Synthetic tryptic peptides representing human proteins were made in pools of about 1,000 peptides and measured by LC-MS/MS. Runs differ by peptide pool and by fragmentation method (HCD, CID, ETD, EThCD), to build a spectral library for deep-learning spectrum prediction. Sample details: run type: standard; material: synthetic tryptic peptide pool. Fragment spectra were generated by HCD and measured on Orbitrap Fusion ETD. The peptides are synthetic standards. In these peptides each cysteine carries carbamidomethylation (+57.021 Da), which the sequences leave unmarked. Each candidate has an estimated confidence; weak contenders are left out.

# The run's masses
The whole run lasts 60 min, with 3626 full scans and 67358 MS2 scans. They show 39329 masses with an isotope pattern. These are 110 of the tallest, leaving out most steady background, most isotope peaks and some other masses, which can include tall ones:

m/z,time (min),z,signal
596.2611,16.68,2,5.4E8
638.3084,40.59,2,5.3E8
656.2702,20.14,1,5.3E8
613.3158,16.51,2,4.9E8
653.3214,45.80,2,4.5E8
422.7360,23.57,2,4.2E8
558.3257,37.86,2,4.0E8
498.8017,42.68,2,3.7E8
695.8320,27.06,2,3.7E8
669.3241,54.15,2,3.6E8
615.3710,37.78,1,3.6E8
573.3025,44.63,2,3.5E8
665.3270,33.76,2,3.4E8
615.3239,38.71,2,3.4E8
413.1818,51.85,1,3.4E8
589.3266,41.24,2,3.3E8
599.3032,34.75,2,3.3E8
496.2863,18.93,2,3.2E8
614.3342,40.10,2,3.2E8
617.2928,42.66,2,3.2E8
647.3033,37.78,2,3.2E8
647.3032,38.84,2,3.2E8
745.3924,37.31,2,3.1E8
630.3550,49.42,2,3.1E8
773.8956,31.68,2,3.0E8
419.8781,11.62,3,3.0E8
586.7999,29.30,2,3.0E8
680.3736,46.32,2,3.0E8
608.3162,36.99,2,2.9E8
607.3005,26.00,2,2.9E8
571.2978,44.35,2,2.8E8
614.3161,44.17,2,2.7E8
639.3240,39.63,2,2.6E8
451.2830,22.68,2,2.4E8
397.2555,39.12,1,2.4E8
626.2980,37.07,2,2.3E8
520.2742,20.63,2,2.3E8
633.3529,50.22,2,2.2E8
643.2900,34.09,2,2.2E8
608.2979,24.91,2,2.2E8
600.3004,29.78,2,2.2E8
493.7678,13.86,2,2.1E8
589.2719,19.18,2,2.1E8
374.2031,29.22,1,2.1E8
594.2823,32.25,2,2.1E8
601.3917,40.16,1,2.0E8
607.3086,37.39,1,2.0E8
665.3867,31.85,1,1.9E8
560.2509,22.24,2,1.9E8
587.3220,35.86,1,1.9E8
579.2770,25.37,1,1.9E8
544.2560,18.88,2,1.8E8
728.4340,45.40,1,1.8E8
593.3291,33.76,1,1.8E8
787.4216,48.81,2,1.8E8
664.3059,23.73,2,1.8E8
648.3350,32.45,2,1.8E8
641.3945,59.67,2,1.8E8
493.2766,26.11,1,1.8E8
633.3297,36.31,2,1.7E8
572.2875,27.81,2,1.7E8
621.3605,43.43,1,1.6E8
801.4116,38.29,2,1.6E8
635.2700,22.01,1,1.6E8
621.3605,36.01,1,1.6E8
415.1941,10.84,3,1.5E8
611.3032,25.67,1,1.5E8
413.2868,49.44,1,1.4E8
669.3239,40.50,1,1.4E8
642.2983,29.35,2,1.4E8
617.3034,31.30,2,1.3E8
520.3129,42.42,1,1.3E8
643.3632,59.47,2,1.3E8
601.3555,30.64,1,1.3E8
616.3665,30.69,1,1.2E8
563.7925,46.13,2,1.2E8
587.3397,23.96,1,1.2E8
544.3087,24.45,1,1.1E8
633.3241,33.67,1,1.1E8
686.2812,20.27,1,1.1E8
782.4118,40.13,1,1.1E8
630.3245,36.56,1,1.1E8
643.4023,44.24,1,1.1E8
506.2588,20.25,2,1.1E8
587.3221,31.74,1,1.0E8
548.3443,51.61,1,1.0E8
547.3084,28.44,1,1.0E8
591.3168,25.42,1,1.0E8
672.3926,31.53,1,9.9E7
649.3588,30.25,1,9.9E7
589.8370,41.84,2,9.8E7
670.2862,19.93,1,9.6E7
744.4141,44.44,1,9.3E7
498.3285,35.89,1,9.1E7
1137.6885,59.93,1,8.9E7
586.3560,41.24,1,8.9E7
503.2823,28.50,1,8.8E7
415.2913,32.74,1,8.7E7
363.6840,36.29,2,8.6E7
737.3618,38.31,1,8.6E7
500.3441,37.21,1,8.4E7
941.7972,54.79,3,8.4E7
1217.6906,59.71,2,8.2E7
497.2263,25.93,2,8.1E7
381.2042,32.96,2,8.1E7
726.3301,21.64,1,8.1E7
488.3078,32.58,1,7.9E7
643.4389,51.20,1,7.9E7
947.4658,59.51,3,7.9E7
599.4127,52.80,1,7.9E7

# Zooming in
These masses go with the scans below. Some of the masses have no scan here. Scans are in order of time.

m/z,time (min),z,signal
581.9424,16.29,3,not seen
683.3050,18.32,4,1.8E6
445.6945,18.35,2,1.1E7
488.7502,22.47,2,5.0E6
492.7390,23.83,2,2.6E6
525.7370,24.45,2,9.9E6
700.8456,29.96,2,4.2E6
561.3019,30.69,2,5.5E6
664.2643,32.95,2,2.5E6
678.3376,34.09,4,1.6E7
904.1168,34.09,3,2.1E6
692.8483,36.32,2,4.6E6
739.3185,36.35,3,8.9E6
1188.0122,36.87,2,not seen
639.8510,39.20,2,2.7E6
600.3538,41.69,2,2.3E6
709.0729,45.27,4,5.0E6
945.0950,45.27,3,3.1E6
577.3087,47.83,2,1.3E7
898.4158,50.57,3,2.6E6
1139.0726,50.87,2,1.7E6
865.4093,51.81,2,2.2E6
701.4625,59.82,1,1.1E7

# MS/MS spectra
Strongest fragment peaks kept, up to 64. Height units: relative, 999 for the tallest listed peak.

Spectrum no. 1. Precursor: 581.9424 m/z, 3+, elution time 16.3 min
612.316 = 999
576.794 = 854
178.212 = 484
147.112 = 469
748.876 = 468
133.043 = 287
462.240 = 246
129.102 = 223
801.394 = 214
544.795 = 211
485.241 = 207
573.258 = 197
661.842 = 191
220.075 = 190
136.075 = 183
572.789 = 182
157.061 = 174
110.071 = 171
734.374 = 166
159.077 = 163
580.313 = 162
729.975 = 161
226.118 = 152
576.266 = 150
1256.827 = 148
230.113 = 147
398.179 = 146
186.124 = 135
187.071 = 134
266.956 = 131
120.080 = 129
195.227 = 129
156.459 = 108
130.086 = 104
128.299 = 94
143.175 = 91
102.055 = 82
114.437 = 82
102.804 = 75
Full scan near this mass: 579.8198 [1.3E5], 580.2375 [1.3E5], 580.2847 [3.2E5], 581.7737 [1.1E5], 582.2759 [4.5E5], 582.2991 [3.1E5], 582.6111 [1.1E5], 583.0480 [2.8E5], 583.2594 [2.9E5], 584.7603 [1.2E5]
Candidates:
#1 CSSSVAPSQHLQPM(ox)AK (confidence 90%)
Marked peaks:
- 147.112: y1
- 462.240: y4
- 576.794: y10^2
- 612.316: y11^2
- 661.842: y12^2
- 748.876: y14^2
- 129.102: y1-H2O
- 130.086: y1-NH3
- 573.258: y5-NH3
- 544.795: y10-CH4SO^2
- 580.313: y11-CH4SO^2
- 133.043: a1
- 220.075: a2
- 576.266: prec-NH3^3
- 226.118: internal-QP
- 110.071: H immonium

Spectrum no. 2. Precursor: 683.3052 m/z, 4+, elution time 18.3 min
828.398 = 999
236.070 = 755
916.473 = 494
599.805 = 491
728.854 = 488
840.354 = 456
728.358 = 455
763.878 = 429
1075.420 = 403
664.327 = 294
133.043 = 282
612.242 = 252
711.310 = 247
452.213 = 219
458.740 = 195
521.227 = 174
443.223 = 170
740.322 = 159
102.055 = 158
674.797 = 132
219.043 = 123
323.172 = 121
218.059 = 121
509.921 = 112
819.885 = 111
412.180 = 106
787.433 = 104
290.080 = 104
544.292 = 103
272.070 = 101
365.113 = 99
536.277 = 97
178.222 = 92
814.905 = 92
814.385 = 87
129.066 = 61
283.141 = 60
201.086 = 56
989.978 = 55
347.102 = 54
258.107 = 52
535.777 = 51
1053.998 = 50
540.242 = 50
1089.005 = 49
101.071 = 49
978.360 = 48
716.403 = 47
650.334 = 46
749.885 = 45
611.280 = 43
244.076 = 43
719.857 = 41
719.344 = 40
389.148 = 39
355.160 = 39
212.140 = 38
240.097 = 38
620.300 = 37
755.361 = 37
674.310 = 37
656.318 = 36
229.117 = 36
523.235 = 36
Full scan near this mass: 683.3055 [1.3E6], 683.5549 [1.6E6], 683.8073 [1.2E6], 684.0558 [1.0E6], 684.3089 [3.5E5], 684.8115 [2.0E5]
Candidates:
#1 RHLATHAEPGQEQAEPPQECVECG (confidence 99%)
Marked peaks:
- 236.070: y2
- 365.113: y3
- 978.360: y8
- 1075.420: y9
- 787.433: b7
- 916.473: b8
- 458.740: b8^2
- 535.777: b10^2
- 599.805: b11^2
- 664.327: b12^2
- 443.223: b12^3
- 728.358: b13^2
- 763.878: b14^2
- 828.398: b15^2
- 1053.998: b19^2
- 218.059: y2-H2O
- 347.102: y3-H2O
- 719.344: b13-H2O^2
- 755.361: b14-NH3^2
- 819.885: b15-NH3^2
- 201.086: internal-AE
- 229.117: internal-VE
- 240.097: internal-QE-H2O
- 258.107: internal-QE
- 272.070: internal-EC-H2O
- 283.141: internal-PGQ
- 290.080: internal-EC
- 323.172: internal-PPQ
- 355.160: internal-PQE
- 389.148: internal-ECV
- 412.180: internal-EPGQ
- 452.213: internal-EPPQ
- 540.242: internal-PGQEQ
- 611.280: internal-PGQEQA
- 612.242: internal-PPQEC
- 711.310: internal-PPQECV
- 101.071: Q immonium
- 102.055: E immonium
- 133.043: C(cam) immonium
- 719.857: b13-H2O^2 iso1
- 728.854: b13^2 iso1

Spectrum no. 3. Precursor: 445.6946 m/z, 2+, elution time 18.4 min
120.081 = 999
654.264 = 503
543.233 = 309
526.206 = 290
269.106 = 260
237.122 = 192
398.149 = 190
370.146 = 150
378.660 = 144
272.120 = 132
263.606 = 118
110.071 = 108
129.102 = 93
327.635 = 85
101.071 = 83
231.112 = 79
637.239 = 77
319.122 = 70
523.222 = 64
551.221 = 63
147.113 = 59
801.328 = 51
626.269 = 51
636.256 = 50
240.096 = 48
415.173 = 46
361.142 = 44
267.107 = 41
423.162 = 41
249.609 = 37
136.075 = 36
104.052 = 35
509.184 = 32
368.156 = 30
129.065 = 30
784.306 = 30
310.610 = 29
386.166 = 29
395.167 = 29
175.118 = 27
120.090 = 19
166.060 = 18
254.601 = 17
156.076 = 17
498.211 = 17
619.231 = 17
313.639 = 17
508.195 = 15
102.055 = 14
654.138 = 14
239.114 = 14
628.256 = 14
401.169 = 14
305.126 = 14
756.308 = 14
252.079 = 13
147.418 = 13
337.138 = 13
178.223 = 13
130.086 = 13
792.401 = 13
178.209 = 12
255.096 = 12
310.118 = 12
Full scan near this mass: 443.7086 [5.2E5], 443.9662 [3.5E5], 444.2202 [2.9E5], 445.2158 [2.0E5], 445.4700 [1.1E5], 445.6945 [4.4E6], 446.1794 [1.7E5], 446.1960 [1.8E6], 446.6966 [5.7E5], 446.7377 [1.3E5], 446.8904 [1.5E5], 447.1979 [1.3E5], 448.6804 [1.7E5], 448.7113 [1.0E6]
Candidates:
#1 MHEQQFA (confidence 98%)
Marked peaks:
- 237.122: y2
- 269.106: b2
- 398.149: b3
- 526.206: b4
- 263.606: b4^2
- 654.264: b5
- 327.635: b5^2
- 801.328: b6
- 401.169: b6^2
- 508.195: b4-H2O
- 509.184: b4-NH3
- 254.601: b4-H2O^2
- 255.096: b4-NH3^2
- 636.256: b5-H2O
- 637.239: b5-NH3
- 319.122: b5-NH3^2
- 784.306: b6-NH3
- 498.211: a4
- 626.269: a5
- 239.114: internal-HE-CO
- 267.107: internal-HE
- 368.156: internal-EQQ-H2O
- 386.166: internal-EQQ
- 395.167: internal-HEQ
- 523.222: internal-HEQQ
- 101.071: Q immonium
- 102.055: E immonium
- 104.052: M immonium
- 110.071: H immonium
- 120.081: F immonium

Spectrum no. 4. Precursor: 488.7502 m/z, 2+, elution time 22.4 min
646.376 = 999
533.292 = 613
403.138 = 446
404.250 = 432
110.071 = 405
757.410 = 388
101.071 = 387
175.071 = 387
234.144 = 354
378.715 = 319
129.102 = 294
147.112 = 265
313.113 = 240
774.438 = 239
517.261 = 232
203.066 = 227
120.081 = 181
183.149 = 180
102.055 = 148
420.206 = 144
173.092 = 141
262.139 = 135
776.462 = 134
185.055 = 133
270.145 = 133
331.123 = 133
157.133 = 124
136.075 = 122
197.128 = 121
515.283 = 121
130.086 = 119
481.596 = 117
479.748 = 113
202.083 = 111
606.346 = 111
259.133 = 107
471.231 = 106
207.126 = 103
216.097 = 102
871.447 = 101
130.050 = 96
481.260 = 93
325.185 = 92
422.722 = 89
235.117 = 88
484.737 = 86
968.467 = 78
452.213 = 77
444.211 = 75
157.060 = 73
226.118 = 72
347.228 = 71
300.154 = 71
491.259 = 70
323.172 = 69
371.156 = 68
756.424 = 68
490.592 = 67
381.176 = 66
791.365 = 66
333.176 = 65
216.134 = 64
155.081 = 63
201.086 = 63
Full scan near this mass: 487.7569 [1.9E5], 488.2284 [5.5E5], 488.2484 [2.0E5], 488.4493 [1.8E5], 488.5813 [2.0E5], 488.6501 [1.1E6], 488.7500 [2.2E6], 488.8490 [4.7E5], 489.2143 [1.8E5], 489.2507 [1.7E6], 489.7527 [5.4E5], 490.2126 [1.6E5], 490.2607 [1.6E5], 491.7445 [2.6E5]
Candidates:
#1 DSQLEGLSK (confidence 99%)
Marked peaks:
- 147.112: y1
- 234.144: y2
- 347.228: y3
- 404.250: y4
- 533.292: y5
- 646.376: y6
- 774.438: y7
- 203.066: b2
- 331.123: b3
- 444.211: b4
- 129.102: y1-H2O
- 130.086: y1-NH3
- 216.134: y2-H2O
- 515.283: y5-H2O
- 756.424: y7-H2O
- 757.410: y7-NH3
- 378.715: y7-H2O^2
- 422.722: y8-NH3^2
- 185.055: b2-H2O
- 313.113: b3-H2O
- 175.071: a2
- 479.748: prec-H2O^2
- 216.097: internal-SQ
- 300.154: internal-LEG
- 101.071: Q immonium
- 102.055: E immonium

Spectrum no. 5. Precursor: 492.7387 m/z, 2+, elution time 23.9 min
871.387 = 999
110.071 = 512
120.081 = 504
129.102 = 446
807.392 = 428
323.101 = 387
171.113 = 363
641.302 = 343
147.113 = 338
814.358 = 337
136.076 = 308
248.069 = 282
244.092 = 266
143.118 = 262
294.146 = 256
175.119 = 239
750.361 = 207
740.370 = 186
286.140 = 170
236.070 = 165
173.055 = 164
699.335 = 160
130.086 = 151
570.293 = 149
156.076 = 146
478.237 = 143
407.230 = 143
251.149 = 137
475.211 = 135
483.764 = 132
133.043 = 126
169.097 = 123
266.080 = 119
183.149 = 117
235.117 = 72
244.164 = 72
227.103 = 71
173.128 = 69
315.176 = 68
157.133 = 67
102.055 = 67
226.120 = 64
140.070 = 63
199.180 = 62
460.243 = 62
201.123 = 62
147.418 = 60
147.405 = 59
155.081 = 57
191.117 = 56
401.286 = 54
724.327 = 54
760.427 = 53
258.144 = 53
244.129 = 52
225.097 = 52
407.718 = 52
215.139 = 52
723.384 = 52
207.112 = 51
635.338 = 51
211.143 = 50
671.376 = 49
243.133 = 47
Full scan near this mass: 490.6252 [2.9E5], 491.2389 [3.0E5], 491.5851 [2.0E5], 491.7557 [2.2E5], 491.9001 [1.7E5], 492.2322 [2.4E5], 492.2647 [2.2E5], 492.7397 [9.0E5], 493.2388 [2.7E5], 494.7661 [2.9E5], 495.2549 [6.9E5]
Candidates:
#1 GIDEYLM(ox)K (confidence 99%)
Marked peaks:
- 147.113: y1
- 294.146: y2
- 407.230: y3
- 570.293: y4
- 699.335: y5
- 814.358: y6
- 171.113: b2
- 286.140: b3
- 129.102: y1-H2O
- 130.086: y1-NH3
- 635.338: y5-CH4SO
- 750.361: y6-CH4SO
- 143.118: a2
- 258.144: a3
- 102.055: E immonium
- 136.076: Y immonium

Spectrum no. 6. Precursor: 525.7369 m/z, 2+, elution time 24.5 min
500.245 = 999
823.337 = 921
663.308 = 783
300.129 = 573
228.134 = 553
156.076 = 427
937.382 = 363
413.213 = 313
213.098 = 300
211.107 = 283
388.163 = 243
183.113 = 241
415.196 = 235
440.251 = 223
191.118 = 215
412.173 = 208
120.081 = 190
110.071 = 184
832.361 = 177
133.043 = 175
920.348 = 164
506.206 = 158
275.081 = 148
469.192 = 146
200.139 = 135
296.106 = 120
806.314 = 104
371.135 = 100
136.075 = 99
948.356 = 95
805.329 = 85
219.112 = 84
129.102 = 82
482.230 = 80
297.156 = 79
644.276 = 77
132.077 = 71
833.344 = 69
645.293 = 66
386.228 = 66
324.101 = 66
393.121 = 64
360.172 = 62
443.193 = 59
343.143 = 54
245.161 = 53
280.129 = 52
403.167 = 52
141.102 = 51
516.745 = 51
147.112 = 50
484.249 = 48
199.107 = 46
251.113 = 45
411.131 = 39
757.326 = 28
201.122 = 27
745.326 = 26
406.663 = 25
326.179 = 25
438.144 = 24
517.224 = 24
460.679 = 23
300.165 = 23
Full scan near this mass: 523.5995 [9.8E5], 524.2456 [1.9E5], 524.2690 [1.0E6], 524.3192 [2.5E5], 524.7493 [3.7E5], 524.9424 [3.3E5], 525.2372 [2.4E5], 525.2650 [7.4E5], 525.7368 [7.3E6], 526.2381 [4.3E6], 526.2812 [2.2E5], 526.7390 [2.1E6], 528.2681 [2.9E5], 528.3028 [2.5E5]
Candidates:
#1 LNCYSLSGH (confidence 99%)
Marked peaks:
- 156.076: y1
- 213.098: y2
- 300.129: y3
- 413.213: y4
- 500.245: y5
- 663.308: y6
- 823.337: y7
- 412.173: y7^2
- 937.382: y8
- 469.192: y8^2
- 228.134: b2
- 388.163: b3
- 482.230: y5-H2O
- 645.293: y6-H2O
- 805.329: y7-H2O
- 403.167: y7-H2O^2
- 920.348: y8-NH3
- 460.679: y8-NH3^2
- 211.107: b2-NH3
- 371.135: b3-NH3
- 200.139: a2
- 360.172: a3
- 517.224: prec-NH3^2
- 183.113: internal-SL-H2O
- 201.122: internal-SL
- 275.081: internal-NC
- 296.106: internal-CY-CO
- 324.101: internal-CY
- 393.121: internal-CYS-H2O
- 411.131: internal-CYS
- 438.144: internal-NCY
- 110.071: H immonium
- 133.043: C(cam) immonium
- 136.075: Y immonium

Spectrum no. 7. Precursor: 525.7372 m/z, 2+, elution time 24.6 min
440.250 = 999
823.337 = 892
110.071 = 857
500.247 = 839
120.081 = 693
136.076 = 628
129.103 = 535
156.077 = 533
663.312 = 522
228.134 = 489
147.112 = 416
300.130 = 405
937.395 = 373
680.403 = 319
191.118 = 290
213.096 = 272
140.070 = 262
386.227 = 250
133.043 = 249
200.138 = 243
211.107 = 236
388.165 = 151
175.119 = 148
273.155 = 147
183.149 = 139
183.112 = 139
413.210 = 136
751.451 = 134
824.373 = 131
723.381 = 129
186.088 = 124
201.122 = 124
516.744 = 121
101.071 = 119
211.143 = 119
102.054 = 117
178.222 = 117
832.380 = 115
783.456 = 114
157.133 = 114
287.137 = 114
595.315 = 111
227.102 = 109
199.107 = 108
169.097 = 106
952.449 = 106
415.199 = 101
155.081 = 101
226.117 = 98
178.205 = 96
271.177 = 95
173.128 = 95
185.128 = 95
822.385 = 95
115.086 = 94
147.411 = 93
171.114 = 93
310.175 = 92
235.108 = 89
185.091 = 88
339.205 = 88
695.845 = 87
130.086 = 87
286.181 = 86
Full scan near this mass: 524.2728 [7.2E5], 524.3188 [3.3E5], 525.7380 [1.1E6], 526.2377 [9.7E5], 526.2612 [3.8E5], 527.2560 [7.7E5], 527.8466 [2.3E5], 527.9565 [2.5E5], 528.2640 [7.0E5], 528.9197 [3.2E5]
Same precursor as scan 6 and at about the same time. Recurring here: that scan's y1, y2, y3, y4, y5, y6, y7 and y8.
Candidates:
#1 LNCYSLSGH (confidence 99%)
Marked peaks:
- 156.077: y1
- 213.096: y2
- 300.130: y3
- 413.210: y4
- 500.247: y5
- 663.312: y6
- 823.337: y7
- 937.395: y8
- 228.134: b2
- 388.165: b3
- 211.107: b2-NH3
- 200.138: a2
- 173.128: internal-SL-CO
- 183.112: internal-SL-H2O
- 201.122: internal-SL
- 110.071: H immonium
- 133.043: C(cam) immonium
- 136.076: Y immonium

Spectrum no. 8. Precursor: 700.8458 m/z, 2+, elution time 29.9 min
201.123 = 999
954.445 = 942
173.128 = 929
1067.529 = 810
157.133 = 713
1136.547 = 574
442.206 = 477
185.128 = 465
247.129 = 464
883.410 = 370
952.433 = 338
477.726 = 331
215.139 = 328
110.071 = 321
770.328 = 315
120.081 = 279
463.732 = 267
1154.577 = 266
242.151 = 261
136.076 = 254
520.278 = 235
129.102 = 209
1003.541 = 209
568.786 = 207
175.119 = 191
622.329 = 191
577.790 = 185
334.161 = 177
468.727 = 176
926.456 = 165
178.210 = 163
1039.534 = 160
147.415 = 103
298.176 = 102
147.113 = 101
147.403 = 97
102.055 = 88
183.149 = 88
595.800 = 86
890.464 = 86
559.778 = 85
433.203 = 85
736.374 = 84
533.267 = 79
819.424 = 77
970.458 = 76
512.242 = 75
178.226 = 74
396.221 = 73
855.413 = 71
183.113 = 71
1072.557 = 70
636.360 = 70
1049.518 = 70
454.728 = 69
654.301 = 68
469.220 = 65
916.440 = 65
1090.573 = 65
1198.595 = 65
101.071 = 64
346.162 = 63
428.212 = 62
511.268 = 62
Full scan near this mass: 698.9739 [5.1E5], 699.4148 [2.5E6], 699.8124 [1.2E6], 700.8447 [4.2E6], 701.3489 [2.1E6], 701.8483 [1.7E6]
Candidates:
#1 ALGTAAHNM(ox)AISLD (confidence 99%)
Marked peaks:
- 247.129: y2
- 334.161: y3
- 185.128: b2
- 242.151: b3
- 622.329: b7
- 736.374: b8
- 883.410: b9
- 442.206: b9^2
- 954.445: b10
- 477.726: b10^2
- 1067.529: b11
- 577.790: b12^2
- 396.221: b5-H2O
- 433.203: b9-H2O^2
- 1003.541: b11-CH4SO
- 1049.518: b11-H2O
- 1090.573: b12-CH4SO
- 1136.547: b12-H2O
- 568.786: b12-H2O^2
- 157.133: a2
- 855.413: a9
- 926.456: a10
- 1039.534: a11
- 173.128: internal-IS-CO
- 183.113: internal-IS-H2O
- 201.123: internal-IS
- 110.071: H immonium

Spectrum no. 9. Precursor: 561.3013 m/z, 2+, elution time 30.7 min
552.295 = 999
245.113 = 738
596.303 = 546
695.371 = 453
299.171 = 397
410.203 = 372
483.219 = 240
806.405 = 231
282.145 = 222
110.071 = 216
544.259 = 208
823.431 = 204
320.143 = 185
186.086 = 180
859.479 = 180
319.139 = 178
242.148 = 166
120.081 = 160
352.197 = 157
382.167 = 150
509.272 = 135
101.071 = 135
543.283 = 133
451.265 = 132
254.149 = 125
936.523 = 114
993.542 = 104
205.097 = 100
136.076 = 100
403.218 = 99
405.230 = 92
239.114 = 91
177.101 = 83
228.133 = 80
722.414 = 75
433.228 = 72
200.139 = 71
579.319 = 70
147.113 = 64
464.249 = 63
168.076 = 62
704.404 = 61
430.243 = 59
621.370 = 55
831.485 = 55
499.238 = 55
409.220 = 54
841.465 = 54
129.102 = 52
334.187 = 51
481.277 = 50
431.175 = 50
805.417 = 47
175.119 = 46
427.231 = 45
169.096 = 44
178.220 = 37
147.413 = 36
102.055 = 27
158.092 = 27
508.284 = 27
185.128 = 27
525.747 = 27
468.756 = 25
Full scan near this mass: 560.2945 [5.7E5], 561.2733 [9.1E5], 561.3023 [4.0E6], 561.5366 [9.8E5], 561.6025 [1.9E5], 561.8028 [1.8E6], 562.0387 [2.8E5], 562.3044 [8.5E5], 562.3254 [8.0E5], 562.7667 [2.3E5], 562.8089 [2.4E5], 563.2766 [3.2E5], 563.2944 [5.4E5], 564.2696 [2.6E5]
Candidates:
#1 QGLQVLTHPE (confidence 99%)
Marked peaks:
- 245.113: y2
- 382.167: y3
- 483.219: y4
- 596.303: y5
- 695.371: y6
- 823.431: y7
- 936.523: y8
- 468.756: y8^2
- 993.542: y9
- 186.086: b2
- 299.171: b3
- 427.231: b4
- 805.417: y7-H2O
- 806.405: y7-NH3
- 403.218: y7-H2O^2
- 168.076: b2-H2O
- 282.145: b3-NH3
- 409.220: b4-H2O
- 410.203: b4-NH3
- 508.284: b5-H2O
- 509.272: b5-NH3
- 621.370: b6-H2O
- 722.414: b7-H2O
- 859.479: b8-H2O
- 430.243: b8-H2O^2
- 101.071: a1
- 158.092: a2
- 552.295: prec-H2O^2
- 200.139: internal-QV-CO
- 228.133: internal-QV
- 239.114: internal-TH
- 242.148: internal-LQ
- 334.187: internal-LTH-H2O
- 352.197: internal-LTH
- 451.265: internal-VLTH
- 102.055: E immonium
- 110.071: H immonium

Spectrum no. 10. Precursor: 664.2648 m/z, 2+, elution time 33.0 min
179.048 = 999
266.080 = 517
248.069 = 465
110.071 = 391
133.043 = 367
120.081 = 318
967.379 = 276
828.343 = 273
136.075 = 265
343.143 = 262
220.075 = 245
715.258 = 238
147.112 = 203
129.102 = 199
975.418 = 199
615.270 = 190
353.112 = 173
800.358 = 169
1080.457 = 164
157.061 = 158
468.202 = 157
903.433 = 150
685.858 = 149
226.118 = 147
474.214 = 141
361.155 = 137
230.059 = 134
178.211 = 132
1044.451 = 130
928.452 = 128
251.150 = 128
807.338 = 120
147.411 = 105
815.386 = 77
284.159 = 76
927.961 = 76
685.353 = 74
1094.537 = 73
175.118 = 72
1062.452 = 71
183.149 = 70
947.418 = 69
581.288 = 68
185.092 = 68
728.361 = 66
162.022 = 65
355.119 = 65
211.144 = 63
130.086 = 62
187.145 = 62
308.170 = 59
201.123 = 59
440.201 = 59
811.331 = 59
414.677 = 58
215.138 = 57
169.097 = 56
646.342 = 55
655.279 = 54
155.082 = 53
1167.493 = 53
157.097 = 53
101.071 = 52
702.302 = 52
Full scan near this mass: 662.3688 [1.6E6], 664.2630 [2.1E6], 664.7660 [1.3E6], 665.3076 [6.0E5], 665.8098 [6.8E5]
Candidates:
#1 CSICGHLFSSC (confidence 99%)
Marked peaks:
- 179.048: y1
- 266.080: y2
- 353.112: y3
- 807.338: y7
- 967.379: y8
- 1080.457: y9
- 1167.493: y10
- 248.069: b2
- 361.155: b3
- 715.258: b6
- 828.343: b7
- 414.677: b7^2
- 975.418: b8
- 1062.452: b9
- 230.059: b2-H2O
- 343.143: b3-H2O
- 1044.451: b9-H2O
- 133.043: a1
- 220.075: a2
- 800.358: a7
- 947.418: a8
- 201.123: internal-SI
- 251.150: internal-HL
- 308.170: internal-GHL
- 355.119: internal-CGH
- 468.202: internal-ICGH
- 110.071: H immonium
- 120.081: F immonium

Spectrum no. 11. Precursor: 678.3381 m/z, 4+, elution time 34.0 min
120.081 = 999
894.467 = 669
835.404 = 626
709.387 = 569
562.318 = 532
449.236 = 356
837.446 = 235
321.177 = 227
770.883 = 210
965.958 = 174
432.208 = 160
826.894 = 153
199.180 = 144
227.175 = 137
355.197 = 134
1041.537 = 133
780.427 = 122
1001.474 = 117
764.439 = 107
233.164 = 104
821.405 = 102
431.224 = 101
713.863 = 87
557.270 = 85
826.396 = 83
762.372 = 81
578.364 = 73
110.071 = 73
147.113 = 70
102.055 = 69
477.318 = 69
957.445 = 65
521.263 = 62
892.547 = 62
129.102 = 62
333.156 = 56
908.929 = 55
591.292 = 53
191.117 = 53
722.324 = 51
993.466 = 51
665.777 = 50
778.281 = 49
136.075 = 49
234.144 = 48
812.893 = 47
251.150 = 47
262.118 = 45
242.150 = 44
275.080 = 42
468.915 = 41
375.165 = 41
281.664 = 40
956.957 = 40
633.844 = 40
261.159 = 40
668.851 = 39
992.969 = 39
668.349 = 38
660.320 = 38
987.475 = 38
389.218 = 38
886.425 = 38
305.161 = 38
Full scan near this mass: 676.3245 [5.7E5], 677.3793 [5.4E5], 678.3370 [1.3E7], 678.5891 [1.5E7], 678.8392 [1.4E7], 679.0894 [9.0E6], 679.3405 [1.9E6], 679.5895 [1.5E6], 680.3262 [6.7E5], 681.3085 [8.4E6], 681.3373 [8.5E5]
Candidates:
#1 LIIHTGEKPYNCNEFGGAFIQSSK (confidence 99%)
Marked peaks:
- 147.113: y1
- 234.144: y2
- 321.177: y3
- 449.236: y4
- 562.318: y5
- 281.664: y5^2
- 709.387: y6
- 355.197: y6^2
- 780.427: y7
- 837.446: y8
- 894.467: y9
- 1041.537: y10
- 227.175: b2
- 477.318: b4
- 578.364: b5
- 633.844: b11^2
- 713.863: b12^2
- 770.883: b13^2
- 835.404: b14^2
- 557.270: b14^3
- 908.929: b15^2
- 965.958: b17^2
- 1001.474: b18^2
- 826.396: b22^3
- 129.102: y1-H2O
- 431.224: y4-H2O
- 432.208: y4-NH3
- 762.372: b13-NH3^2
- 826.894: b14-NH3^2
- 956.957: b17-H2O^2
- 957.445: b17-NH3^2
- 992.969: b18-NH3^2
- 199.180: a2
- 233.164: internal-FI-CO
- 242.150: internal-IQ
- 251.150: internal-IH
- 261.159: internal-FI
- 262.118: internal-FGG
- 275.080: internal-NC
- 333.156: internal-FGGA
- 375.165: internal-PYN
- 389.218: internal-KPY
- 778.281: internal-PYNCNE
- 102.055: E immonium
- 110.071: H immonium
- 120.081: F immonium
- 136.075: Y immonium
- 993.466: b18-NH3^2 iso1

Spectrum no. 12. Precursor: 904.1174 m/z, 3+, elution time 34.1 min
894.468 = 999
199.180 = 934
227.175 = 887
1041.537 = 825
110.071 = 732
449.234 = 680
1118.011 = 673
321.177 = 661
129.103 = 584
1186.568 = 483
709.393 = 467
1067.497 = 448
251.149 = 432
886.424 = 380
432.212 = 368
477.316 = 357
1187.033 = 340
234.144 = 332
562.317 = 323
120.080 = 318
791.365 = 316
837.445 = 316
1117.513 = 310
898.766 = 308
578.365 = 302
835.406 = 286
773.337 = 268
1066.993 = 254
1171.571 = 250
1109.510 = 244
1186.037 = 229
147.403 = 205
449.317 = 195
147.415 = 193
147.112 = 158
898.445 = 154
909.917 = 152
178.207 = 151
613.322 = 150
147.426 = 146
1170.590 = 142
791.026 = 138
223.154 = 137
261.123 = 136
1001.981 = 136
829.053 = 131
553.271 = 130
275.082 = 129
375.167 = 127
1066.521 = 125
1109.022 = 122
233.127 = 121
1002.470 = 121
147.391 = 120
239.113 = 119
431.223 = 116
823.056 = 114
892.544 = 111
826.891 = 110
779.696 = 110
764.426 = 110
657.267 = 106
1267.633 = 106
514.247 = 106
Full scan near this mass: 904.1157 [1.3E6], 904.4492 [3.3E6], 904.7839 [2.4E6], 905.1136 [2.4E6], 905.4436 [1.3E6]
Same neutral mass as scan 11, at another charge and at about the same time. Shared peaks include scan 11's y2, y3, y4, y5, y6, y8, y9 and y10.
Candidates:
#1 LIIHTGEKPYNCNEFGGAFIQSSK (confidence 99%)
Marked peaks:
- 147.112: y1
- 234.144: y2
- 321.177: y3
- 449.234: y4
- 562.317: y5
- 709.393: y6
- 837.445: y8
- 894.468: y9
- 1041.537: y10
- 1170.590: y11
- 909.917: y16^2
- 1066.993: y19^2
- 1117.513: y20^2
- 1186.037: y21^2
- 791.026: y21^3
- 227.175: b2
- 477.316: b4
- 578.365: b5
- 764.426: b7
- 835.406: b14^2
- 129.103: y1-H2O
- 431.223: y4-H2O
- 432.212: y4-NH3
- 1109.022: y20-NH3^2
- 826.891: b14-NH3^2
- 1186.568: b21-H2O^2
- 199.180: a2
- 449.317: a4
- 898.445: prec-NH3^3
- 223.154: internal-IH-CO
- 233.127: internal-PY-CO
- 239.113: internal-HT
- 251.149: internal-IH
- 261.123: internal-PY
- 275.082: internal-NC
- 375.167: internal-PYN
- 110.071: H immonium
- 120.080: F immonium
- 791.365: y21^3 iso1
- 898.766: prec-NH3^3 iso1
- 1067.497: y19^2 iso1
- 1109.510: y20-NH3^2 iso1
- 1118.011: y20^2 iso1

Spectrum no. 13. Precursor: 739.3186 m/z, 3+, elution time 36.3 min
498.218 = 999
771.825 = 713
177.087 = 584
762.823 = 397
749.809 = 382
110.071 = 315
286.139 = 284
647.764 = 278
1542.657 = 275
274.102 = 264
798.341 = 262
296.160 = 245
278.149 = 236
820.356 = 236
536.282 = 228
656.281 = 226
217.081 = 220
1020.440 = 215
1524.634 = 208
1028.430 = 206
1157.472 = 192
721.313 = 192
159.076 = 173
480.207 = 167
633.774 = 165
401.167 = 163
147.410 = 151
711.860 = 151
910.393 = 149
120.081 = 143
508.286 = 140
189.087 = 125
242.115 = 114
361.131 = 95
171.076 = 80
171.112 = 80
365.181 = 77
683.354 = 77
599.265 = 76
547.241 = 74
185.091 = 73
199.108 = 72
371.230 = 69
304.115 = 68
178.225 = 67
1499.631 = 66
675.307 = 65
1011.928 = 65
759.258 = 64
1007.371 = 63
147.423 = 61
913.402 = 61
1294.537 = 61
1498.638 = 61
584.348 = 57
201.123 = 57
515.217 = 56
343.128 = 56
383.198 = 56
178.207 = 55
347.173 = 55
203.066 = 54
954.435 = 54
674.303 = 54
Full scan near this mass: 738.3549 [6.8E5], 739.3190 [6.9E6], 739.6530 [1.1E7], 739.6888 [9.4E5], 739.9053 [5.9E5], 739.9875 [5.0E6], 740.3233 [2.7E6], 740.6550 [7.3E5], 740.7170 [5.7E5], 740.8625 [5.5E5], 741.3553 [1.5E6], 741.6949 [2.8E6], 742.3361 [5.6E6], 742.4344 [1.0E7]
Candidates:
#1 LGDIHFDDDEHFTPPTSDTG (confidence 99%)
Marked peaks:
- 177.087: y2
- 674.303: y7
- 171.112: b2
- 286.139: b3
- 536.282: b5
- 683.354: b6
- 913.402: b8
- 1028.430: b9
- 1157.472: b10
- 1294.537: b11
- 647.764: b11^2
- 721.313: b12^2
- 1542.657: b13
- 771.825: b13^2
- 820.356: b14^2
- 1020.440: b18^2
- 159.076: y2-H2O
- 274.102: y3-H2O
- 361.131: y4-H2O
- 656.281: y7-H2O
- 1524.634: b13-H2O
- 762.823: b13-H2O^2
- 910.393: b16-H2O^2
- 508.286: a5
- 171.076: internal-TS-H2O
- 189.087: internal-TS
- 199.108: internal-TP
- 203.066: internal-SD
- 217.081: internal-DT
- 278.149: internal-TPP-H2O
- 296.160: internal-TPP
- 304.115: internal-TSD
- 383.198: internal-PPTS
- 401.167: internal-PTSD
- 498.218: internal-PPTSD
- 515.217: internal-EHFT
- 599.265: internal-PPTSDT
- 110.071: H immonium
- 120.081: F immonium

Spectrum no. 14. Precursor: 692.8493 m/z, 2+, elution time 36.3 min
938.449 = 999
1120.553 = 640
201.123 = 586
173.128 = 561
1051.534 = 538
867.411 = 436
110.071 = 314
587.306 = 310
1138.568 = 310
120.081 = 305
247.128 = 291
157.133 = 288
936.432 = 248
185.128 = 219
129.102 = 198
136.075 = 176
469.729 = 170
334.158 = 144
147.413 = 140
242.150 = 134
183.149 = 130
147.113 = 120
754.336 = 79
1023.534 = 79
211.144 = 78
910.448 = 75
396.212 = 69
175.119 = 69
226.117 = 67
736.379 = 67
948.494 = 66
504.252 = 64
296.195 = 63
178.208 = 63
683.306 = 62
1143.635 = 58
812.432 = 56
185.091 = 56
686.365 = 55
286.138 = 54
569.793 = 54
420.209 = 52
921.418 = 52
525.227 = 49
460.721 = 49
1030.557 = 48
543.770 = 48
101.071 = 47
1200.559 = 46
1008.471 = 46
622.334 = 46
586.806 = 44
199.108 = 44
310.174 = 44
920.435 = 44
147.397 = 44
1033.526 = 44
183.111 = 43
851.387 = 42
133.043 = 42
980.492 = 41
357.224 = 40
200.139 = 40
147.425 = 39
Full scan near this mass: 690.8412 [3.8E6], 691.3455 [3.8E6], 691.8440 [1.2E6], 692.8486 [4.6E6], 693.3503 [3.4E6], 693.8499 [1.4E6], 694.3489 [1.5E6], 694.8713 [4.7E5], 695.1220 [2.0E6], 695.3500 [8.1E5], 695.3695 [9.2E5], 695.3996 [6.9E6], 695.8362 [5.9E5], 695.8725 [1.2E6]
Relative to scan 8, the neutral mass is about 15.99 Da lighter. Shared peaks include that scan's b2, b3, b7, b8, y2 and y3. Shifted by that mass, divided by the ion's charge: scan 8's b9 to 867.411, b10 to 938.449, b10^2 to 469.729, b11 to 1051.534, b12^2 to 569.793.
Candidates:
#1 ALGTAAHNMAISLD (confidence 99%)
Marked peaks:
- 247.128: y2
- 334.158: y3
- 1200.559: y12
- 185.128: b2
- 242.150: b3
- 622.334: b7
- 736.379: b8
- 867.411: b9
- 938.449: b10
- 469.729: b10^2
- 1051.534: b11
- 1138.568: b12
- 569.793: b12^2
- 920.435: b10-H2O
- 921.418: b10-NH3
- 460.721: b10-H2O^2
- 1033.526: b11-H2O
- 1120.553: b12-H2O
- 157.133: a2
- 910.448: a10
- 1023.534: a11
- 173.128: internal-IS-CO
- 183.111: internal-IS-H2O
- 201.123: internal-IS
- 110.071: H immonium

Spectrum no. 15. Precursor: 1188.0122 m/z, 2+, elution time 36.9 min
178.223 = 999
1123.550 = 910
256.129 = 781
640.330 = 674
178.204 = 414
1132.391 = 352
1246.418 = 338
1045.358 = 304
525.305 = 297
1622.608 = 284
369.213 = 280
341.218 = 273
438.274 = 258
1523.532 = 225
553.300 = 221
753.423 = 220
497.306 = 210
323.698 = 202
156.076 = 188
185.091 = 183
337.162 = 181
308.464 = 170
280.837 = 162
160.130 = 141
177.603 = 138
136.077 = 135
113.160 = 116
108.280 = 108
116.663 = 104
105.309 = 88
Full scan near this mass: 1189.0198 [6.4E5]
Candidates:
#1 SPALGVDIVNYNSGCNENEADH (confidence 99%)
Marked peaks:
- 156.076: y1
- 1045.358: y9
- 1132.391: y10
- 1246.418: y11
- 1523.532: y13
- 1622.608: y14
- 185.091: b2
- 256.129: b3
- 369.213: b4
- 525.305: b6
- 640.330: b7
- 753.423: b8
- 341.218: a4
- 497.306: a6
- 438.274: internal-PALGV
- 553.300: internal-PALGVD
- 136.077: Y immonium

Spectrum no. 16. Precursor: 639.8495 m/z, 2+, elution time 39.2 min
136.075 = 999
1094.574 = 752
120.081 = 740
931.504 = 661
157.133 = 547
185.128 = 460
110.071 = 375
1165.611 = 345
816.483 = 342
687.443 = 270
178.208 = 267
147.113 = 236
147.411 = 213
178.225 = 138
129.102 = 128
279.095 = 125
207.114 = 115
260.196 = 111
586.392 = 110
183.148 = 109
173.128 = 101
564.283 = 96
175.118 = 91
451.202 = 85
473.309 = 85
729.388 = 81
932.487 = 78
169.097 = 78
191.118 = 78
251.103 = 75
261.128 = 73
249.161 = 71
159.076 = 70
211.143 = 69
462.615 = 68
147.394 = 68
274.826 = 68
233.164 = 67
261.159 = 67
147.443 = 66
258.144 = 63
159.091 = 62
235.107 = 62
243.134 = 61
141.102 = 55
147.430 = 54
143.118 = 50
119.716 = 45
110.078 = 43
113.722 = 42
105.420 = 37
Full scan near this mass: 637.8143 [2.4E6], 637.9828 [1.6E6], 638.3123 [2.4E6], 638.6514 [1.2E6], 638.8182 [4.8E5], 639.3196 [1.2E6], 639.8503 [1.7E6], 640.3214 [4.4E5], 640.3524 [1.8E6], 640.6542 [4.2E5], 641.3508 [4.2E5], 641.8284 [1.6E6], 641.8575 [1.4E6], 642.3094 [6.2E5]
Candidates:
#1 LAYDETLNVLK (confidence 99%)
Marked peaks:
- 147.113: y1
- 260.196: y2
- 473.309: y4
- 586.392: y5
- 687.443: y6
- 816.483: y7
- 931.504: y8
- 1094.574: y9
- 1165.611: y10
- 185.128: b2
- 129.102: y1-H2O
- 157.133: a2
- 207.114: internal-AY-CO
- 235.107: internal-AY
- 251.103: internal-YD-CO
- 279.095: internal-YD
- 136.075: Y immonium

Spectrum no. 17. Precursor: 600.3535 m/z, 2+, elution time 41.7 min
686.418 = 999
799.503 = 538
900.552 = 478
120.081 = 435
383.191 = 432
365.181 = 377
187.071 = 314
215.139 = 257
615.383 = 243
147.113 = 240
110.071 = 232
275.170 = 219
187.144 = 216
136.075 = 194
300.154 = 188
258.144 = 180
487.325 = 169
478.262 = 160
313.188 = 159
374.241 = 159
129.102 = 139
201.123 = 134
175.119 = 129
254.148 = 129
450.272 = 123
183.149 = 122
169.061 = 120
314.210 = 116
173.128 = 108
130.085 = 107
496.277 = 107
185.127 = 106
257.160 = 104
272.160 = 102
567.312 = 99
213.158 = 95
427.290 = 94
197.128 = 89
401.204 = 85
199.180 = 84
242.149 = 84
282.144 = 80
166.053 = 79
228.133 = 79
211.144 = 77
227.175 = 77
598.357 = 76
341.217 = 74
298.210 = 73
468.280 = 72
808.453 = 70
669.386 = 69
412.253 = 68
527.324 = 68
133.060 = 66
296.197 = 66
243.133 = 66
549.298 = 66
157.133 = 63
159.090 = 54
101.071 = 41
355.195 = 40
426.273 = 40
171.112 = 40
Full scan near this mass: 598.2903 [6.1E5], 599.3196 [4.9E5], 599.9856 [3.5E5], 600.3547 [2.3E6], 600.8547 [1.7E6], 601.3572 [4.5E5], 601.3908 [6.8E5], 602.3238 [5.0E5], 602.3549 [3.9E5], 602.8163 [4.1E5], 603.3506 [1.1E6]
Candidates:
#1 EGLTLAQLVQK (confidence 99%)
Marked peaks:
- 147.113: y1
- 275.170: y2
- 374.241: y3
- 487.325: y4
- 615.383: y5
- 686.418: y6
- 799.503: y7
- 900.552: y8
- 187.071: b2
- 300.154: b3
- 401.204: b4
- 129.102: y1-H2O
- 130.085: y1-NH3
- 257.160: y2-H2O
- 258.144: y2-NH3
- 598.357: y5-NH3
- 669.386: y6-NH3
- 527.324: y10-NH3^2
- 169.061: b2-H2O
- 282.144: b3-H2O
- 383.191: b4-H2O
- 496.277: b5-H2O
- 567.312: b6-H2O
- 808.453: b8-H2O
- 272.160: a3
- 157.133: internal-LA-CO
- 171.112: internal-GL
- 185.127: internal-LA
- 187.144: internal-LT-CO
- 197.128: internal-LT-H2O
- 213.158: internal-LV
- 215.139: internal-LT
- 228.133: internal-VQ
- 242.149: internal-QL
- 313.188: internal-LAQ
- 341.217: internal-QLV
- 412.253: internal-AQLV
- 426.273: internal-LAQL
- 101.071: Q immonium

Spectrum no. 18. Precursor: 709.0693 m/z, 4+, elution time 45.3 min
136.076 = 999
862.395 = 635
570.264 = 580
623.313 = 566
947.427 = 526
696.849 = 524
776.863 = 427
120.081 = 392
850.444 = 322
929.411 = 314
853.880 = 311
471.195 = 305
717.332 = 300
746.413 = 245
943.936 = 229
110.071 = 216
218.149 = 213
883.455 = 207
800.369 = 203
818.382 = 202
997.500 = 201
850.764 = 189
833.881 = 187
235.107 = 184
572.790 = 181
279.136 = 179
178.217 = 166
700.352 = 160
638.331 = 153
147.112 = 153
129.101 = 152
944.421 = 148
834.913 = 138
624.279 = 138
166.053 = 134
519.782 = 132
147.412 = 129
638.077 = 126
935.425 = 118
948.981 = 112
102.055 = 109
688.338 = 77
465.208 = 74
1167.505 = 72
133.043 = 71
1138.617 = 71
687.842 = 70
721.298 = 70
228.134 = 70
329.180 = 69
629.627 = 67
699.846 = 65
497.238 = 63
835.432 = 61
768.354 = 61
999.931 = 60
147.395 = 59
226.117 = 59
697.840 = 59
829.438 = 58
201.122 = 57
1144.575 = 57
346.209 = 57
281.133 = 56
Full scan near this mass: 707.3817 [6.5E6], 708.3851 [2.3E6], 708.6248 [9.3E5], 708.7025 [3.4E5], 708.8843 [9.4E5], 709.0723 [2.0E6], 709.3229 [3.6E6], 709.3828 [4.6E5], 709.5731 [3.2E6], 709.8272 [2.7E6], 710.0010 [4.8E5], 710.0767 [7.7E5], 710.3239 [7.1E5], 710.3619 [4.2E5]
Candidates:
#1 DFAHVFTEYGNCFTFNHGETLQAK (confidence 99%)
Marked peaks:
- 147.112: y1
- 218.149: y2
- 346.209: y3
- 746.413: y7
- 883.455: y8
- 997.500: y9
- 1144.575: y10
- 572.790: y10^2
- 623.313: y11^2
- 696.849: y12^2
- 776.863: y13^2
- 833.881: y14^2
- 862.395: y15^2
- 943.936: y16^2
- 629.627: y16^3
- 471.195: b4
- 570.264: b5
- 717.332: b6
- 818.382: b7
- 947.427: b8
- 1167.505: b10
- 721.298: b12^2
- 129.101: y1-H2O
- 201.122: y2-NH3
- 329.180: y3-NH3
- 687.842: y12-H2O^2
- 688.338: y12-NH3^2
- 768.354: y13-NH3^2
- 853.880: y15-NH3^2
- 935.425: y16-NH3^2
- 999.931: y17-NH3^2
- 800.369: b7-H2O
- 929.411: b8-H2O
- 465.208: b8-H2O^2
- 235.107: a2
- 102.055: E immonium
- 110.071: H immonium
- 120.081: F immonium
- 133.043: C(cam) immonium
- 136.076: Y immonium

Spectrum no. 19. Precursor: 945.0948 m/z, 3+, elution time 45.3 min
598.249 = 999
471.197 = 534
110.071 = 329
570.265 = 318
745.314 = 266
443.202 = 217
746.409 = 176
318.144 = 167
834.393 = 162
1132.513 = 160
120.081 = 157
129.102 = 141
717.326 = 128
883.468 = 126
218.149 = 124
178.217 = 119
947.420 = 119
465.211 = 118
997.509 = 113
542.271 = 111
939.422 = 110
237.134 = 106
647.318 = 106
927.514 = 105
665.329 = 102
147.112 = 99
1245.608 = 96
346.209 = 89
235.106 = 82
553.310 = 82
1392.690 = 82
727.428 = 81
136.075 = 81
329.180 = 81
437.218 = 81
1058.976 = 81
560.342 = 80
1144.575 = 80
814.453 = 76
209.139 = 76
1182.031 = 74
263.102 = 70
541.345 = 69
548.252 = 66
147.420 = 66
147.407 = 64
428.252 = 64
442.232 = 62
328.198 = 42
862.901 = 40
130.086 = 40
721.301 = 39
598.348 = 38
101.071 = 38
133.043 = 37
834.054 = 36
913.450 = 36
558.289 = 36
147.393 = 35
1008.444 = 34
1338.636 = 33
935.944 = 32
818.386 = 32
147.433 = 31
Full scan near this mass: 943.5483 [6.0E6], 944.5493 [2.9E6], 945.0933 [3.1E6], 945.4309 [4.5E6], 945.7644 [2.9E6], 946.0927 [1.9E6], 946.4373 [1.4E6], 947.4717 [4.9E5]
Same neutral mass as scan 18, in a different charge state and at about the same time. The peaks in common include that scan's b12^2, y1, y2, y3, y7, y8, y9 and y10.
Candidates:
#1 DFAHVFTEYGNCFTFNHGETLQAK (confidence 99%)
Marked peaks:
- 147.112: y1
- 218.149: y2
- 346.209: y3
- 560.342: y5
- 746.409: y7
- 883.468: y8
- 442.232: y8^2
- 997.509: y9
- 1144.575: y10
- 1245.608: y11
- 1392.690: y12
- 1008.444: y17^2
- 1058.976: y18^2
- 1132.513: y19^2
- 1182.031: y20^2
- 834.054: y21^3
- 263.102: b2
- 471.197: b4
- 570.265: b5
- 717.326: b6
- 818.386: b7
- 947.420: b8
- 721.301: b12^2
- 129.102: y1-H2O
- 130.086: y1-NH3
- 328.198: y3-H2O
- 329.180: y3-NH3
- 465.211: b8-H2O^2
- 235.106: a2
- 443.202: a4
- 542.271: a5
- 939.422: prec-NH3^3
- 209.139: internal-HV-CO
- 237.134: internal-HV
- 101.071: Q immonium
- 110.071: H immonium
- 120.081: F immonium
- 133.043: C(cam) immonium
- 136.075: Y immonium

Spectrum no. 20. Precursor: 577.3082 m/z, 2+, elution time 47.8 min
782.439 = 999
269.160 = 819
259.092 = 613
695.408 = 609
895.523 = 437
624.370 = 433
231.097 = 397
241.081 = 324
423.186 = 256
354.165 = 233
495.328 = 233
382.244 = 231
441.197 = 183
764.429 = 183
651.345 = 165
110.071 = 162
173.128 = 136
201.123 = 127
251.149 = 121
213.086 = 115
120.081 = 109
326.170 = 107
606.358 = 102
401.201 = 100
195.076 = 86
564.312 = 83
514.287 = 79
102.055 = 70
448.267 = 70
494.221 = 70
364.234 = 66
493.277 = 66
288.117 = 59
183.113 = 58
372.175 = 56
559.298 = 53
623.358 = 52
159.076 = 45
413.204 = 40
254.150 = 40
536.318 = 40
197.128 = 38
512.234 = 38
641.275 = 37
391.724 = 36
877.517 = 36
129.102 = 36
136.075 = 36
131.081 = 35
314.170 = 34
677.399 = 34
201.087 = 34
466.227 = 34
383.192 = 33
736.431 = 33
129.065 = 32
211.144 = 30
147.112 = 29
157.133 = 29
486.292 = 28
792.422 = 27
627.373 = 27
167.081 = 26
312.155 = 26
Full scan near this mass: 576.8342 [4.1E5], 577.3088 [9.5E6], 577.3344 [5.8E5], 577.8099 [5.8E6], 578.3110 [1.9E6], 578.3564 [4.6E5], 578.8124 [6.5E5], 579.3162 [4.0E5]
Candidates:
#1 EELSAELLHL (confidence 99%)
Marked peaks:
- 269.160: y2
- 382.244: y3
- 495.328: y4
- 624.370: y5
- 695.408: y6
- 782.439: y7
- 391.724: y7^2
- 895.523: y8
- 448.267: y8^2
- 259.092: b2
- 372.175: b3
- 251.149: y2-H2O
- 364.234: y3-H2O
- 606.358: y5-H2O
- 677.399: y6-H2O
- 764.429: y7-H2O
- 877.517: y8-H2O
- 241.081: b2-H2O
- 354.165: b3-H2O
- 441.197: b4-H2O
- 512.234: b5-H2O
- 641.275: b6-H2O
- 102.055: a1
- 231.097: a2
- 131.081: internal-SA-CO
- 159.076: internal-SA
- 173.128: internal-LS-CO
- 183.113: internal-LS-H2O
- 201.087: internal-AE
- 201.123: internal-LS
- 288.117: internal-SAE
- 314.170: internal-AEL
- 401.201: internal-ELSA
- 493.277: internal-ELLH
- 110.071: H immonium

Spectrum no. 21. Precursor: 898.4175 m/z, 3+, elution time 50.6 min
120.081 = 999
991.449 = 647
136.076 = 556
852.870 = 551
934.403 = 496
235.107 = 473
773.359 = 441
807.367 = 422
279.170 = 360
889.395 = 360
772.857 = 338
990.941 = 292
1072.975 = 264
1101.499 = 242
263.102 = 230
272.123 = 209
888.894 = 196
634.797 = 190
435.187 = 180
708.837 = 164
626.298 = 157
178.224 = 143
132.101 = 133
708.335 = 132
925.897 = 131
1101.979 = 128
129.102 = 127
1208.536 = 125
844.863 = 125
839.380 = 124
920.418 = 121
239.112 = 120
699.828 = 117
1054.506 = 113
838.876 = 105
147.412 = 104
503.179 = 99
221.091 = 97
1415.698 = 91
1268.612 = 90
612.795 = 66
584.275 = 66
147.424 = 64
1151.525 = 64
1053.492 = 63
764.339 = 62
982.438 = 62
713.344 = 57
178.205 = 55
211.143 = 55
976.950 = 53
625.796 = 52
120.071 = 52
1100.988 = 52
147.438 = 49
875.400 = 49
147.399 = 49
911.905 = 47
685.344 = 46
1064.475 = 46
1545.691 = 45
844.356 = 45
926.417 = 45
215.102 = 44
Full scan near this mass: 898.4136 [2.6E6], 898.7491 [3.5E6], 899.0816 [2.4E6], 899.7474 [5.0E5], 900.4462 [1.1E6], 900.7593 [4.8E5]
Candidates:
#1 THVRTQNSENTFECYLYGVDFL (confidence 99%)
Marked peaks:
- 132.101: y1
- 279.170: y2
- 713.344: y6
- 239.112: b2
- 1053.492: b9
- 584.275: b10^2
- 634.797: b11^2
- 708.335: b12^2
- 772.857: b13^2
- 852.870: b14^2
- 934.403: b15^2
- 990.941: b16^2
- 1100.988: b18^2
- 625.796: b11-H2O^2
- 699.828: b12-NH3^2
- 764.339: b13-NH3^2
- 844.356: b14-NH3^2
- 925.897: b15-NH3^2
- 982.438: b16-NH3^2
- 215.102: internal-VD
- 221.091: internal-YG
- 235.107: internal-DF-CO
- 263.102: internal-DF
- 272.123: internal-GVD
- 435.187: internal-YGVD
- 120.081: F immonium
- 136.076: Y immonium
- 708.837: b12^2 iso1
- 773.359: b13^2 iso1
- 991.449: b16^2 iso1

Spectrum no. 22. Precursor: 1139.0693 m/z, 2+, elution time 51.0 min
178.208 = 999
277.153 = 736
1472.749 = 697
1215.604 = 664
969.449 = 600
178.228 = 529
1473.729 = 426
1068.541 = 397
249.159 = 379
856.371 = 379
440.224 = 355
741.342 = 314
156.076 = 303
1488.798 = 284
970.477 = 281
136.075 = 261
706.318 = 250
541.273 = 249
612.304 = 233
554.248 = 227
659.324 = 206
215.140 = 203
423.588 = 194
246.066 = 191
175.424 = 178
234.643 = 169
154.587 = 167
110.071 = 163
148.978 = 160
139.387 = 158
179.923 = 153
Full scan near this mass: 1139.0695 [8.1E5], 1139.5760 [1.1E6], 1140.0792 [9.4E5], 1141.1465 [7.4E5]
Candidates:
#1 YLLTGEGAGTVFVIDEATGNIH (confidence 99%)
Marked peaks:
- 156.076: y1
- 440.224: y4
- 541.273: y5
- 612.304: y6
- 741.342: y7
- 856.371: y8
- 969.449: y9
- 1068.541: y10
- 1215.604: y11
- 1472.749: y14
- 277.153: b2
- 659.324: b6-H2O
- 249.159: a2
- 215.140: internal-LT
- 110.071: H immonium
- 136.075: Y immonium
- 1473.729: y14 iso1

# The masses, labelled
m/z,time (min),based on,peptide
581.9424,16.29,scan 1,CSSSVAPSQHLQPM(ox)AK
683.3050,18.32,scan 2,RHLATHAEPGQEQAEPPQECVECG
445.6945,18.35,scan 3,MHEQQFA
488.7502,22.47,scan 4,DSQLEGLSK
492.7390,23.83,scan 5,GIDEYLM(ox)K
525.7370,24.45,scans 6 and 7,LNCYSLSGH
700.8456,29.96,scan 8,ALGTAAHNM(ox)AISLD
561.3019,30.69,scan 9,QGLQVLTHPE
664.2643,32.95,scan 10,CSICGHLFSSC
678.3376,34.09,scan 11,LIIHTGEKPYNCNEFGGAFIQSSK
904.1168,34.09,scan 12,LIIHTGEKPYNCNEFGGAFIQSSK
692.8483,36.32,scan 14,ALGTAAHNMAISLD
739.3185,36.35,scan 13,LGDIHFDDDEHFTPPTSDTG
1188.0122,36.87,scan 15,SPALGVDIVNYNSGCNENEADH
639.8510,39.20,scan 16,LAYDETLNVLK
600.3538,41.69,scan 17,EGLTLAQLVQK
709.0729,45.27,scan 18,DFAHVFTEYGNCFTFNHGETLQAK
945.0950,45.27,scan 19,DFAHVFTEYGNCFTFNHGETLQAK
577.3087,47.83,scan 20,EELSAELLHL
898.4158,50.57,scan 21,THVRTQNSENTFECYLYGVDFL
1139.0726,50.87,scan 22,YLLTGEGAGTVFVIDEATGNIH
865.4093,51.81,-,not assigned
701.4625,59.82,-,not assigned